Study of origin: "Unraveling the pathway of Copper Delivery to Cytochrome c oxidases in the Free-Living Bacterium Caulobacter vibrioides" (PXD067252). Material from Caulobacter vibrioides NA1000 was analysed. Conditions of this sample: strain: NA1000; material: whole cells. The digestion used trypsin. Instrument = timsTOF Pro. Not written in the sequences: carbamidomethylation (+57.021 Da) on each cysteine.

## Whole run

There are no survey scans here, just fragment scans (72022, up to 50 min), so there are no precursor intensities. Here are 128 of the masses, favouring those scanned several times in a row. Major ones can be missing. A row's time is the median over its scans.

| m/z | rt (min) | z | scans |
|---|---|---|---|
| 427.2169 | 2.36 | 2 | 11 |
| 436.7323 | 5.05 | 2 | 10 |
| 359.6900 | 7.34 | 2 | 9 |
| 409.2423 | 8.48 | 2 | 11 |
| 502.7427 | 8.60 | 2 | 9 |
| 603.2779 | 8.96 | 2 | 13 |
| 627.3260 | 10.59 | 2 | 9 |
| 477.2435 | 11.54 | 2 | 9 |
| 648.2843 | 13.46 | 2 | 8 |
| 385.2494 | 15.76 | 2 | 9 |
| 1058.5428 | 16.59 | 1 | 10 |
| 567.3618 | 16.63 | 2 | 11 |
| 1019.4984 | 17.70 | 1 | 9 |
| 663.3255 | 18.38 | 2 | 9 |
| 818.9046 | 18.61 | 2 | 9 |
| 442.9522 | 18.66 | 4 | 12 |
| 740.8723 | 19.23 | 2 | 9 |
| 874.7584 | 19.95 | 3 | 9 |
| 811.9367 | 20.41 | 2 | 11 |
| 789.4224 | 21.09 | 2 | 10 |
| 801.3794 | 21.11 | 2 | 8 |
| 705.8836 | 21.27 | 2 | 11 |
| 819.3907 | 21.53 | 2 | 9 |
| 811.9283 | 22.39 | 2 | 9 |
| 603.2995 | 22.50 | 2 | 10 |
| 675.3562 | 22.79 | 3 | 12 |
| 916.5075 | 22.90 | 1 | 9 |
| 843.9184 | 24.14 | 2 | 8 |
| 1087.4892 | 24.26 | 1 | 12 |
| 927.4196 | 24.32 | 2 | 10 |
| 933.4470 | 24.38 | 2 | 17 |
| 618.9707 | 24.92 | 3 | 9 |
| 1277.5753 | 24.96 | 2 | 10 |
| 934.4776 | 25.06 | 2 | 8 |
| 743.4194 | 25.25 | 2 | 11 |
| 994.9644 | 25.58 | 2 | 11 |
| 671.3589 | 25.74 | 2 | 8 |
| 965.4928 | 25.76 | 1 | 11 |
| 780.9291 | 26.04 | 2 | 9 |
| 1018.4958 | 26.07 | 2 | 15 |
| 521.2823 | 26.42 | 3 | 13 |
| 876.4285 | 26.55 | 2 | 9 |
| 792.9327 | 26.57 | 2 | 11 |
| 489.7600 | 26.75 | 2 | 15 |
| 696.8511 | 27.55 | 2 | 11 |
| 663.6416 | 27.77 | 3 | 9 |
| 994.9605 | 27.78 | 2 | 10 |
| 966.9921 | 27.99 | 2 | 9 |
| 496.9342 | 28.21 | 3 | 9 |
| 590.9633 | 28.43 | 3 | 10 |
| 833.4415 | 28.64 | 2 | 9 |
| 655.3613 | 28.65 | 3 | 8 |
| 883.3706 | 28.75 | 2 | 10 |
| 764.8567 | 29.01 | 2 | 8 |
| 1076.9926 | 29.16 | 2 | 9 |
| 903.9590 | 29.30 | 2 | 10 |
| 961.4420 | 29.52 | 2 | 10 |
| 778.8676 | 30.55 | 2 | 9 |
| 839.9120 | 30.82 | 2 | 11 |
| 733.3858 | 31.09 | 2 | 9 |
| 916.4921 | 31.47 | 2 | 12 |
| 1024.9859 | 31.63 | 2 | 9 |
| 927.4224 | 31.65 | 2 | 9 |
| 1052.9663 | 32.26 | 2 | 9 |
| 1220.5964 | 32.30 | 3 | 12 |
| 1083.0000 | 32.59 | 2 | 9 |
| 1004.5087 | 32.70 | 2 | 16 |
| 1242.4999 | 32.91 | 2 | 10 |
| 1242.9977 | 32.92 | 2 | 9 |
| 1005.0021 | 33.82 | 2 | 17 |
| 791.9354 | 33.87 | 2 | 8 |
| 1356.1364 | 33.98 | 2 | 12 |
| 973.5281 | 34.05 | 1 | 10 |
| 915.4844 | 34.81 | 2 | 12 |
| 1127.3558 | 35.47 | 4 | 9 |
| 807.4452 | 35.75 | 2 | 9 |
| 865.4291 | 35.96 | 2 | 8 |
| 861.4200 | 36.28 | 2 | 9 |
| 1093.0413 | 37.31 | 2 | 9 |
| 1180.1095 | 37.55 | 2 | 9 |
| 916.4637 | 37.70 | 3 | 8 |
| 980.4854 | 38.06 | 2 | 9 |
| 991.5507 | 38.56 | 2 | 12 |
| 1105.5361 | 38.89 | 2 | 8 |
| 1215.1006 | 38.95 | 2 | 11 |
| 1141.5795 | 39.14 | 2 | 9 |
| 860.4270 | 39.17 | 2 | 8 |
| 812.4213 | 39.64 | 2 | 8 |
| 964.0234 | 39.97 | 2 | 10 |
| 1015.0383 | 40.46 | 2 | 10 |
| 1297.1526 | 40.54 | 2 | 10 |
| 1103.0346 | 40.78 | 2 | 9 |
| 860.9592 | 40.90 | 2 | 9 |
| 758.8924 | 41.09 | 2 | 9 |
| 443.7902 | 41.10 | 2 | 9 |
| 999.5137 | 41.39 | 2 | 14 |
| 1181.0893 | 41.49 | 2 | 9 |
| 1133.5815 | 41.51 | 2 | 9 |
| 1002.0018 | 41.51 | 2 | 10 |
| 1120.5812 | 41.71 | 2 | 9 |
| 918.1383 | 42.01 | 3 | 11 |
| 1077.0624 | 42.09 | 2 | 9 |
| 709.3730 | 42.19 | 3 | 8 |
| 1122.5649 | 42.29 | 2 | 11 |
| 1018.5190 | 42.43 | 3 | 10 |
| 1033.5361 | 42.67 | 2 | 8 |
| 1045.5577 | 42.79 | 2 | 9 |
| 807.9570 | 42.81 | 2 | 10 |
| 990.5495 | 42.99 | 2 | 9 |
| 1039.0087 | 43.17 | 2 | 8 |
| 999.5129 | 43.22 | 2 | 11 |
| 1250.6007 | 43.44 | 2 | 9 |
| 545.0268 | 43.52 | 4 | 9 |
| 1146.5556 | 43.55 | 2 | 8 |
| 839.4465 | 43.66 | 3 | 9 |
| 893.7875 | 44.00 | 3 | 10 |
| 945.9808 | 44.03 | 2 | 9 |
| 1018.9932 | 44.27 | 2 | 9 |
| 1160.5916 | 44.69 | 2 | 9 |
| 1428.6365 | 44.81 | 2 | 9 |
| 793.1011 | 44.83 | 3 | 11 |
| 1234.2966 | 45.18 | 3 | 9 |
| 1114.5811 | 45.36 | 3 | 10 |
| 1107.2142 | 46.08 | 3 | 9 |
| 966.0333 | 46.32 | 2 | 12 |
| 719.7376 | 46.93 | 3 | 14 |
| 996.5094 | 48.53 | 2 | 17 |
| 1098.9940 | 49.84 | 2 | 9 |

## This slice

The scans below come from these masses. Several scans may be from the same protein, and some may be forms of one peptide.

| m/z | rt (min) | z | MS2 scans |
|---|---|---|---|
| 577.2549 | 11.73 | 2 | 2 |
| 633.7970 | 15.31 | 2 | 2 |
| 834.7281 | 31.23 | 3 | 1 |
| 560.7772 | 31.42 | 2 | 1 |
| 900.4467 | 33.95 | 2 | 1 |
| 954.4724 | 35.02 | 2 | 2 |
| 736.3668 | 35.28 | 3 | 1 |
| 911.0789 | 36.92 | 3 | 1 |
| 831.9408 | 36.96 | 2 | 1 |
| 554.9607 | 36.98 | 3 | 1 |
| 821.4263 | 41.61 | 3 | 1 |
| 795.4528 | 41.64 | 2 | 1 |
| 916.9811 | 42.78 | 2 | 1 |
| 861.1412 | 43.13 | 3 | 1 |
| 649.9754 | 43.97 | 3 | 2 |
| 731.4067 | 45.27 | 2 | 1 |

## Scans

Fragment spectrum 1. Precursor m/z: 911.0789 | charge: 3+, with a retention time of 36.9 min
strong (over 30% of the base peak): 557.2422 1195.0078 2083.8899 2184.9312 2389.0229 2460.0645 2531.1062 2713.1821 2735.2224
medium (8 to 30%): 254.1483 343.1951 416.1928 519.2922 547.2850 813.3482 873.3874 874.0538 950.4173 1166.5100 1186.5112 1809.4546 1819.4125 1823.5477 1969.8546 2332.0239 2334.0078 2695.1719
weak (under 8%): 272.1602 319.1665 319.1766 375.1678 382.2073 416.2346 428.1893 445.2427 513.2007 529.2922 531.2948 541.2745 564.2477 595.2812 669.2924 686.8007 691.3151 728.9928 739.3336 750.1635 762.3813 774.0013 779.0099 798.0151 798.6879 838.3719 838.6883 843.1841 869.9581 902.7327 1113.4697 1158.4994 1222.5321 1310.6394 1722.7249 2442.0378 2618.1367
Call: LSAAGFTNFTQDHLDYHGSMEAYR [firm]
Peaks accounted for: 669.29 = y5, 813.35 = y7, 950.42 = y8, 1113.47 = y9, 557.24 = y9^2+, 1969.85 = y16, 2083.89 = y17, 2184.93 = y18, 2332.02 = y19, 1166.51 = y19^2+, 2389.02 = y20, 1195.01 = y20^2+, 2460.06 = y21, 2531.11 = y22, 2618.14 = y23, 873.39 = y23^3+, 272.16 = b3, 343.20 = b4, 547.29 = b6, 762.38 = b8, 1186.51 = y20-17^2+, 2442.04 = y21-18, 254.15 = b3-18, 382.21 = b5-18, 519.29 = a6

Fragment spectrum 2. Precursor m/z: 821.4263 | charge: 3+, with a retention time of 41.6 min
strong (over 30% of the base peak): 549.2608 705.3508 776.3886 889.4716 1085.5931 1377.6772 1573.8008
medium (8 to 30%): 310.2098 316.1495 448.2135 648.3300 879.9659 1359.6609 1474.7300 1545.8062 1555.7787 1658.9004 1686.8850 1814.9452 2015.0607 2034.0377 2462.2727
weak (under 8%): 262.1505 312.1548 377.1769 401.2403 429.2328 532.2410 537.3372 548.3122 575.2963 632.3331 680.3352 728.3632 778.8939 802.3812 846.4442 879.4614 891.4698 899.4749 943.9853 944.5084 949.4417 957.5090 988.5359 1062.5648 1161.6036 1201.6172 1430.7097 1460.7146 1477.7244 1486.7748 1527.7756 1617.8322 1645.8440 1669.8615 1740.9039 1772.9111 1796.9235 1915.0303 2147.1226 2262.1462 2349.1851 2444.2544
Call: LSDLFNRPFATDPVIAGVTADSR [firm]
Peaks accounted for: 262.15 = y2, 377.18 = y3, 448.21 = y4, 549.26 = y5, 648.33 = y6, 705.35 = y7, 776.39 = y8, 889.47 = y9, 988.54 = y10, 1085.59 = y11, 1772.91 = y17, 943.99 = y18^2+, 2034.04 = y19, 2147.12 = y20, 2262.15 = y21, 2349.19 = y22, 316.15 = b3, 429.23 = b4, 846.44 = b7, 1161.60 = b10, 1377.68 = b12, 1474.73 = b13, 1573.80 = b14, 1686.89 = b15, 879.46 = b16^2+, 1814.95 = b17, 957.51 = b18^2+, 2015.06 = b19, 1359.66 = b12-18, 680.34 = b12-18^2+, 1555.78 = b14-18, 778.89 = b14-17^2+, 1669.86 = b15-17, 1740.90 = b16-17, 1796.92 = b17-18, 401.24 = a4, 1545.81 = a14, 2462.27 = parent, 310.21 = internal-PVI, 312.15 = internal-DPV, 532.24 = internal-PFATD, 537.34 = internal-PVIAGV, 879.97 = b16^2+ M+1

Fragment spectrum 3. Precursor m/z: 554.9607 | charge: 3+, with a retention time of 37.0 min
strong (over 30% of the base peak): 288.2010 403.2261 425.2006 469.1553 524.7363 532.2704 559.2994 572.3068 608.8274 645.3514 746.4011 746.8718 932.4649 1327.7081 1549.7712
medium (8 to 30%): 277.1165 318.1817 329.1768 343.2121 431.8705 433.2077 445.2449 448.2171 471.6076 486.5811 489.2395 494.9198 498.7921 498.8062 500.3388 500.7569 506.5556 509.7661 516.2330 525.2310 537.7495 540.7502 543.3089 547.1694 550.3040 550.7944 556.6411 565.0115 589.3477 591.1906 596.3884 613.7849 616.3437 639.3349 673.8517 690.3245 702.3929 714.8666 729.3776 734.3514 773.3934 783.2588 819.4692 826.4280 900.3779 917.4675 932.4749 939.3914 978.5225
Call: LGFEVGKDATLEDLR [firm]
Peaks accounted for: 288.20 = y2, 403.23 = y3, 532.27 = y4, 645.35 = y5, 746.40 = y6, 932.46 = y8, 559.30 = y10^2+, 608.83 = y11^2+, 746.87 = y13^2+, 1549.77 = y14, 318.18 = b3, 917.47 = b9, 509.77 = b10^2+, 729.38 = y6-17, 500.76 = b10-18^2+, 277.12 = internal-FE, 433.21 = internal-GFEV

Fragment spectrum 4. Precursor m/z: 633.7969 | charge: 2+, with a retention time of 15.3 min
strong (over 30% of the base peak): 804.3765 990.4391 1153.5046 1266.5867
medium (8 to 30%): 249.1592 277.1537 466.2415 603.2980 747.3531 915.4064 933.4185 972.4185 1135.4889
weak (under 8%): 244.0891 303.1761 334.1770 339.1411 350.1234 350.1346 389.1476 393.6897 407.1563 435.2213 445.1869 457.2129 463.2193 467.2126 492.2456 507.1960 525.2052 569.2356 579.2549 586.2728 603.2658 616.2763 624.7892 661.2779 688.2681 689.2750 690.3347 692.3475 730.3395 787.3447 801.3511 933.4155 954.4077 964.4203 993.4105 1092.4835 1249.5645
Call: LYGEGGSHYQR [firm]
Peaks accounted for: 303.18 = y2, 466.24 = y3, 603.30 = y4, 690.33 = y5, 747.35 = y6, 804.38 = y7, 933.42 = y8, 467.21 = y8^2+, 990.44 = y9, 1153.50 = y10, 277.15 = b2, 334.18 = b3, 463.22 = b4, 801.35 = b8, 964.42 = b9, 1092.48 = b10, 586.27 = y4-17, 787.34 = y7-17, 393.69 = y7-18^2+, 915.41 = y8-18, 1135.49 = y10-18, 249.16 = a2, 435.22 = a4, 624.79 = parent-18^2+, 1266.59 = parent, 339.14 = internal-GGSH, 350.13 = internal-YGE, 407.16 = internal-YGEG, 445.19 = internal-GSHY

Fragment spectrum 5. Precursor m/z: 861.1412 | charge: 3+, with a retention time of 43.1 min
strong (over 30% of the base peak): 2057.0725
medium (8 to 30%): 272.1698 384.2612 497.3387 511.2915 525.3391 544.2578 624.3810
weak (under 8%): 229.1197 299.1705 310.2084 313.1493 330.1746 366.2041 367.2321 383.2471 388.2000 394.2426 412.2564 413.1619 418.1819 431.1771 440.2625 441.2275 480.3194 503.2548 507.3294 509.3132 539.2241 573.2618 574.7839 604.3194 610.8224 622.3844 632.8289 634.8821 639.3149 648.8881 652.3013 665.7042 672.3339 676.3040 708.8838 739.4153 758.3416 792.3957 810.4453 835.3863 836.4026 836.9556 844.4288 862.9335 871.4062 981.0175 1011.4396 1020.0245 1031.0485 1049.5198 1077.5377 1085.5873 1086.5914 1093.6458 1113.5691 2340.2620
Call: AGLGLLPAGSGEAHLSGLAVADLAPAPR [good]
Peaks accounted for: 272.17 = y2, 440.26 = y4, 511.29 = y5, 624.38 = y6, 739.42 = y7, 810.45 = y8, 1093.65 = y11, 2057.07 = y22, 1085.59 = y23^2+, 2340.26 = y25, 299.17 = b4, 412.26 = b5, 525.34 = b6, 622.38 = b7, 836.96 = b19^2+, 1020.02 = y22-18^2+, 394.24 = b5-18, 507.33 = b6-18, 384.26 = a5, 229.12 = internal-DL, 313.15 = internal-PAGS

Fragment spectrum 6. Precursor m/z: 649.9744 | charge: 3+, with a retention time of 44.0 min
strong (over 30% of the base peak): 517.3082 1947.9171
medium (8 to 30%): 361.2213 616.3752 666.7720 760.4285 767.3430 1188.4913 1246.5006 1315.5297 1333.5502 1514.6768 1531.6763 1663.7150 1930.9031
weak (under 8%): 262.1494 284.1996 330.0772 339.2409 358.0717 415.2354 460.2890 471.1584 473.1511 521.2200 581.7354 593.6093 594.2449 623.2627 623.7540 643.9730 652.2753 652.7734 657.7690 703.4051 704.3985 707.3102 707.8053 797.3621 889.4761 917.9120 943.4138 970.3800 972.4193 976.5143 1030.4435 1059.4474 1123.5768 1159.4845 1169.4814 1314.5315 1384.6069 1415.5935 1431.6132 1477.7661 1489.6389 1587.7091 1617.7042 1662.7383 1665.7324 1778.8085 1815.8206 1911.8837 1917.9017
Call: no peptide assigned

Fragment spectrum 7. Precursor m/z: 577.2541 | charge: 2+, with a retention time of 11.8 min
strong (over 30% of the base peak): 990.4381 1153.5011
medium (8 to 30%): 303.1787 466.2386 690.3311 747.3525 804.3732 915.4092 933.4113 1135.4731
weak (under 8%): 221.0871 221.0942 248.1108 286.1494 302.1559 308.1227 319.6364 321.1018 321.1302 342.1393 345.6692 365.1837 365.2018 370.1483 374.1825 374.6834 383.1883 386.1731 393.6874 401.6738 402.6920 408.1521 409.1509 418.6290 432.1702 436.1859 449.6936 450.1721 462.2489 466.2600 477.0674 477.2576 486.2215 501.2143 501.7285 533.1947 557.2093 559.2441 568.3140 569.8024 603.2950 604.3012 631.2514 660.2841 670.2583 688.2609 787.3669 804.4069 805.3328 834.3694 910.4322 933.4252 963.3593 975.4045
Compared with scan 4, the neutral mass is about 113.09 Da lighter. Shared peaks include scan 4's y2, y3, y4, y5, y6, y7, y8 and y9. Shifted by that mass: scan 4's b3 to 221.09 (b2 here), b8 to 688.26 (b7 here).
Call: YGEGGSHYQR [firm]
Peaks accounted for: 303.18 = y2, 466.24 = y3, 603.30 = y4, 690.33 = y5, 345.67 = y5^2+, 747.35 = y6, 374.18 = y6^2+, 804.37 = y7, 402.69 = y7^2+, 933.41 = y8, 990.44 = y9, 221.09 = b2, 688.26 = b7, 286.15 = y2-17, 393.69 = y7-18^2+, 915.41 = y8-18, 533.19 = b6-18, 670.26 = b7-18, 1153.50 = parent

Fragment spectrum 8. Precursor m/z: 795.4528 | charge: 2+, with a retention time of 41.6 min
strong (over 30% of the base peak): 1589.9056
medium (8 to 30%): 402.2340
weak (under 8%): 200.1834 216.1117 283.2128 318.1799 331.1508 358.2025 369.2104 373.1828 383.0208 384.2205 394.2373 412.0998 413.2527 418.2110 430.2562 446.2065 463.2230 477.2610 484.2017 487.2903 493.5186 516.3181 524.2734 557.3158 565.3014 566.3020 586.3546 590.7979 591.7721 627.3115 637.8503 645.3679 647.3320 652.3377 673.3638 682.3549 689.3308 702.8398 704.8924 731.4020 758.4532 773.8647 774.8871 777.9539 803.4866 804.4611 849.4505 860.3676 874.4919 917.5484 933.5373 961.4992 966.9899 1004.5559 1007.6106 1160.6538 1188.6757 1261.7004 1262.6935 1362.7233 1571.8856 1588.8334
Call: KVTTGWLFAALPGTK [firm]
Peaks accounted for: 402.23 = y4, 586.35 = y6, 804.46 = y8, 917.55 = y9, 1160.65 = y11, 1261.70 = y12, 1362.72 = y13, 731.40 = y14^2+, 487.29 = b5, 673.36 = b6, 933.54 = b8, 1004.56 = b9, 1188.68 = b11, 384.22 = y4-18, 645.37 = a6, 1589.91 = parent, 369.21 = internal-LPGT, 446.21 = internal-TTGW, 1262.69 = y12 M+1

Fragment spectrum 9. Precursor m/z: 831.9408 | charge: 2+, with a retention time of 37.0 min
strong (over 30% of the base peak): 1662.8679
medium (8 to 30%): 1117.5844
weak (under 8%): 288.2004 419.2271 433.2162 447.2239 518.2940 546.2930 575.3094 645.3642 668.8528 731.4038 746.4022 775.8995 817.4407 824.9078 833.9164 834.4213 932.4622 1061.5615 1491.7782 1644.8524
The same neutral mass as scan 3, in a different charge state and at about the same time. Shared peaks include scan 3's y2, y5, y6 and y8.
Call: LGFEVGKDATLEDLR [firm]
Peaks accounted for: 288.20 = y2, 645.36 = y5, 746.40 = y6, 817.44 = y7, 932.46 = y8, 1117.58 = y10, 447.22 = b4, 546.29 = b5, 731.40 = b7, 419.23 = a4, 518.29 = a5, 1662.87 = parent

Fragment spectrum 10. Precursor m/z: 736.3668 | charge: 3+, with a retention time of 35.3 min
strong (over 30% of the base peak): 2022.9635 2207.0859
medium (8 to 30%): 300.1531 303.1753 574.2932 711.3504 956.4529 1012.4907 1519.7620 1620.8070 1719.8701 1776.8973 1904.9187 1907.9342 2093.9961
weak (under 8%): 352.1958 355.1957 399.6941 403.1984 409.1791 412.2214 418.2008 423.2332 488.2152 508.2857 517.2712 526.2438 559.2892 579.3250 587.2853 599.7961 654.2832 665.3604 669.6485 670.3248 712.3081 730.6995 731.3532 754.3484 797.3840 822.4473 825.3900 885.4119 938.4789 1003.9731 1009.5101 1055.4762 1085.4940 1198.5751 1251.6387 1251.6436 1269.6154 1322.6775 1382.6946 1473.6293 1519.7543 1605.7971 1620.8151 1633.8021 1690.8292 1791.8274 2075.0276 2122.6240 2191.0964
Call: LADMGVTHLALEASSHGVDQR [firm]
Peaks accounted for: 303.18 = y2, 418.20 = y3, 517.27 = y4, 574.29 = y5, 711.35 = y6, 399.69 = y7^2+, 885.41 = y8, 956.45 = y9, 1085.49 = y10, 1198.58 = y11, 599.80 = y11^2+, 1269.62 = y12, 1382.69 = y13, 1519.76 = y14, 1620.81 = y15, 1719.87 = y16, 1776.90 = y17, 1907.93 = y18, 2022.96 = y19, 2094.00 = y20, 300.15 = b3, 488.22 = b5, 587.29 = b6, 825.39 = b8, 938.48 = b9, 1009.51 = b10, 1251.64 = b12, 1322.68 = b13, 1633.80 = b16, 1690.83 = b17, 1904.92 = b19, 670.32 = b7-18, 559.29 = a6, 1605.80 = a16, 2207.09 = parent, 352.20 = internal-THL, 409.18 = internal-HGVD, 423.23 = internal-THLA

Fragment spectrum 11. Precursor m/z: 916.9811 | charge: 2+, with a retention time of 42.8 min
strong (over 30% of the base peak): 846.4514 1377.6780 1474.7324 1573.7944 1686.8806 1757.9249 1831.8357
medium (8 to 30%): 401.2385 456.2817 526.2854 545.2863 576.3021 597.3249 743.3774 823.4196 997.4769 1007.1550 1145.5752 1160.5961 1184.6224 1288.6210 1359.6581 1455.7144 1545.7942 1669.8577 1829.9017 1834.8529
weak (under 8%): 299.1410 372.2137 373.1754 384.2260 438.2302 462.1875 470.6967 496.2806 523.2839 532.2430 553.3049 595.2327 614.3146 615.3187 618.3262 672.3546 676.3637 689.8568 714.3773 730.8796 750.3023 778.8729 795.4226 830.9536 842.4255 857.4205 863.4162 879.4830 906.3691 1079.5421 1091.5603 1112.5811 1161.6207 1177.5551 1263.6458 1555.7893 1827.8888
Relative to scan 2, this peptide measures about 629.31 Da lighter. Shared peaks include that scan's b7, b12, b13, b14 and b15. Moved by the same mass: scan 2's y11 to 456.28 (y5 here).
Call: LSDLFNRPFATDPVIAG [firm]
Peaks accounted for: 456.28 = y5, 672.35 = y7, 576.30 = b5, 846.45 = b7, 1377.68 = b12, 1474.73 = b13, 1573.79 = b14, 1686.88 = b15, 1757.92 = b16, 553.30 = y6-18, 1359.66 = b12-18, 1555.79 = b14-18, 1669.86 = b15-17, 532.24 = internal-PFATD

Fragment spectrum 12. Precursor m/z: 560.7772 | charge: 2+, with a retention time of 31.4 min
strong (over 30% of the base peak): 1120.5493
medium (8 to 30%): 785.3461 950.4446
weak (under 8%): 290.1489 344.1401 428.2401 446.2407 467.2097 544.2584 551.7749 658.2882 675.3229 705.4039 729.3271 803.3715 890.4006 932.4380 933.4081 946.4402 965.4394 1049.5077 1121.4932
Call: AVFGAGGDRDR [firm]
Peaks accounted for: 290.15 = y2, 803.37 = y8, 950.44 = y9, 1049.51 = y10, 446.24 = b5, 675.32 = b8, 946.44 = b10, 428.24 = y3-18, 658.29 = y6-17, 729.33 = y7-17, 932.44 = y9-18, 933.41 = y9-17, 467.21 = y9-17^2+, 551.77 = parent-18^2+, 1120.55 = parent

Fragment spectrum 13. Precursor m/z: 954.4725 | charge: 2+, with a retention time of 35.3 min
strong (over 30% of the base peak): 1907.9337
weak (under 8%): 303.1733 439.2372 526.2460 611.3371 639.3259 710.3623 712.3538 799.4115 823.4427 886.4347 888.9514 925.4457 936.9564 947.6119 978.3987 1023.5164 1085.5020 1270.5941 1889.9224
Relative to scan 10, the neutral mass is about 299.15 Da lighter. Shared peaks include scan 10's y2 and y10. Moved by the same mass: scan 10's b8 to 526.25 (b5 here), b9 to 639.33 (b6 here), b10 to 710.36 (b7 here), b13 to 1023.52 (b10 here).
Call: MGVTHLALEASSHGVDQR [good]
Peaks accounted for: 303.17 = y2, 1085.50 = y10, 888.95 = y17^2+, 526.25 = b5, 639.33 = b6, 710.36 = b7, 823.44 = b8, 1023.52 = b10, 1907.93 = parent

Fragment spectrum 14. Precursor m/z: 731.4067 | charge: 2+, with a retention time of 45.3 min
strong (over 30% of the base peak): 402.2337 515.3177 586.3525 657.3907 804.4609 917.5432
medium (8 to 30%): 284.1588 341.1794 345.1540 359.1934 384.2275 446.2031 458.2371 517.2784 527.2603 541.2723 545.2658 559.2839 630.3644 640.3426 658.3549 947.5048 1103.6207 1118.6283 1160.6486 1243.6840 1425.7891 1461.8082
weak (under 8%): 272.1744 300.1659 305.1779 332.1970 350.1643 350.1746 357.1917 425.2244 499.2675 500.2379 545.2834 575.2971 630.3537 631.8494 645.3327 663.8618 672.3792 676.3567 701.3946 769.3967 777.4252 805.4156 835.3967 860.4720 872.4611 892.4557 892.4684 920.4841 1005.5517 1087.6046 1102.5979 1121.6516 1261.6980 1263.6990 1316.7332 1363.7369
Compared with scan 8, this peptide measures about 128.09 Da lighter. Shared peaks include scan 8's y4, y6, y8, y9, y11 and y12. Moved by the same mass: scan 8's b5 to 359.19 (b4 here), b6 to 545.27 (b5 here).
Call: VTTGWLFAALPGTK [firm]
Peaks accounted for: 305.18 = y3, 402.23 = y4, 515.32 = y5, 586.35 = y6, 657.39 = y7, 804.46 = y8, 917.54 = y9, 1103.62 = y10, 1160.65 = y11, 1261.70 = y12, 359.19 = b4, 545.27 = b5, 658.35 = b6, 805.42 = b7, 947.50 = b9, 384.23 = y4-18, 1243.68 = y12-18, 284.16 = b3-18, 341.18 = b4-18, 527.26 = b5-18, 640.34 = b6-18, 517.28 = a5, 777.43 = a7, 1461.81 = parent, 332.20 = internal-LFA, 345.15 = internal-TGW, 357.19 = internal-GWL, 446.20 = internal-TTGW, 458.24 = internal-TGWL

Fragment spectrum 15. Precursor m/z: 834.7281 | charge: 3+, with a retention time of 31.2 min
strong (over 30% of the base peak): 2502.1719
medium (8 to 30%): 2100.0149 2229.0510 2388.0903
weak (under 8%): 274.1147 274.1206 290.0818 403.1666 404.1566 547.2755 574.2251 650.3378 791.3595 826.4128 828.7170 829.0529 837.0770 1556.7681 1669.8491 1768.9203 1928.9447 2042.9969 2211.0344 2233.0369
Call: LCEGNCVIEQSGHGTVTIGSVER [good]
Peaks accounted for: 547.28 = y5, 650.34 = y13^2+, 1556.77 = y15, 1669.85 = y16, 1768.92 = y17, 1928.94 = y18, 2043.00 = y19, 2100.01 = y20, 2229.05 = y21, 274.12 = b2, 403.17 = b3, 574.23 = b5, 826.41 = y16-18^2+, 2211.03 = y21-18, 828.72 = parent-18^3+, 829.05 = parent-17^3+, 2502.17 = parent, 290.08 = internal-CE

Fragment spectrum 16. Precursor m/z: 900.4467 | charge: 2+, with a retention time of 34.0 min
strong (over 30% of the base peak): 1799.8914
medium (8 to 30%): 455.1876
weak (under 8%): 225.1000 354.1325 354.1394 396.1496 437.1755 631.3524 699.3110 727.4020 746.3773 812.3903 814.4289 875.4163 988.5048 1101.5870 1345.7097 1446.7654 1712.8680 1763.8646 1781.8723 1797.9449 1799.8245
Call: SHETPFLLEDGQTVAR [firm]
Peaks accounted for: 631.35 = y6, 746.38 = y7, 875.42 = y8, 988.50 = y9, 1101.59 = y10, 1345.71 = y12, 1446.77 = y13, 1712.87 = y15, 225.10 = b2, 354.14 = b3, 455.19 = b4, 699.31 = b6, 812.39 = b7, 437.18 = b4-18, 1799.89 = parent

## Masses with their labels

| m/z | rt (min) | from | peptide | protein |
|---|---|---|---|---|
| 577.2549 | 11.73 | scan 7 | YGEGGSHYQR | 2'-deoxycytidine 5'-triphosphate deaminase (A0A0H3C8S3) |
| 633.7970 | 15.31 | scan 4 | LYGEGGSHYQR | 2'-deoxycytidine 5'-triphosphate deaminase (A0A0H3C8S3) |
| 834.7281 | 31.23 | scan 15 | LCEGNCVIEQSGHGTVTIGSVER | gltD |
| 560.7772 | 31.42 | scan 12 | AVFGAGGDRDR | murE |
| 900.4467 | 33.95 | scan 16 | SHETPFLLEDGQTVAR | 2'-deoxycytidine 5'-triphosphate deaminase (A0A0H3C8S3) |
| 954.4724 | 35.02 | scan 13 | MGVTHLALEASSHGVDQR | murE |
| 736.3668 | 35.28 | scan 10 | LADMGVTHLALEASSHGVDQR | murE |
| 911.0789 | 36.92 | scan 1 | LSAAGFTNFTQDHLDYHGSMEAYR | murE |
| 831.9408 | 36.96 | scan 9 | LGFEVGKDATLEDLR | gltD |
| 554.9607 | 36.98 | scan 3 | LGFEVGKDATLEDLR | gltD |
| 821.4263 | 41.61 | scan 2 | LSDLFNRPFATDPVIAGVTADSR | murE |
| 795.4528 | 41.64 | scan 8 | KVTTGWLFAALPGTK | murE |
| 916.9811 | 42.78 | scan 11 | LSDLFNRPFATDPVIAG | murE |
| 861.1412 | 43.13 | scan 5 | AGLGLLPAGSGEAHLSGLAVADLAPAPR | FepC-type transporter protein (A0A0H3C7H8) |
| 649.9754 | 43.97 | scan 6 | unknown | - |
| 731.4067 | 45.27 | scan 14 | VTTGWLFAALPGTK | murE |

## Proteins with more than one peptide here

- Scans 1, 2, 8, 10, 11, 12, 13 and 14: 8 peptides of UDP-N-acetylmuramoyl-L-alanyl-D-glutamate--2,6-diaminopimelate ligase (murE, Q9A595). These scans cover residues 5-42, 166-186, 193-216 and 375-385 of its 486 residues.
- Scans 3, 9 and 15: 2 peptides of Glutamate synthase (NADPH) small chain GltD (gltD, A0A0H3CCY2). These scans cover residues 103-125 and 216-230 of its 481 residues.
- Scans 4, 7 and 16: 3 peptides of 2'-deoxycytidine 5'-triphosphate deaminase (CCNA_02320, A0A0H3C8S3). These scans cover residues 290-305 and 318-328 of its 341 residues.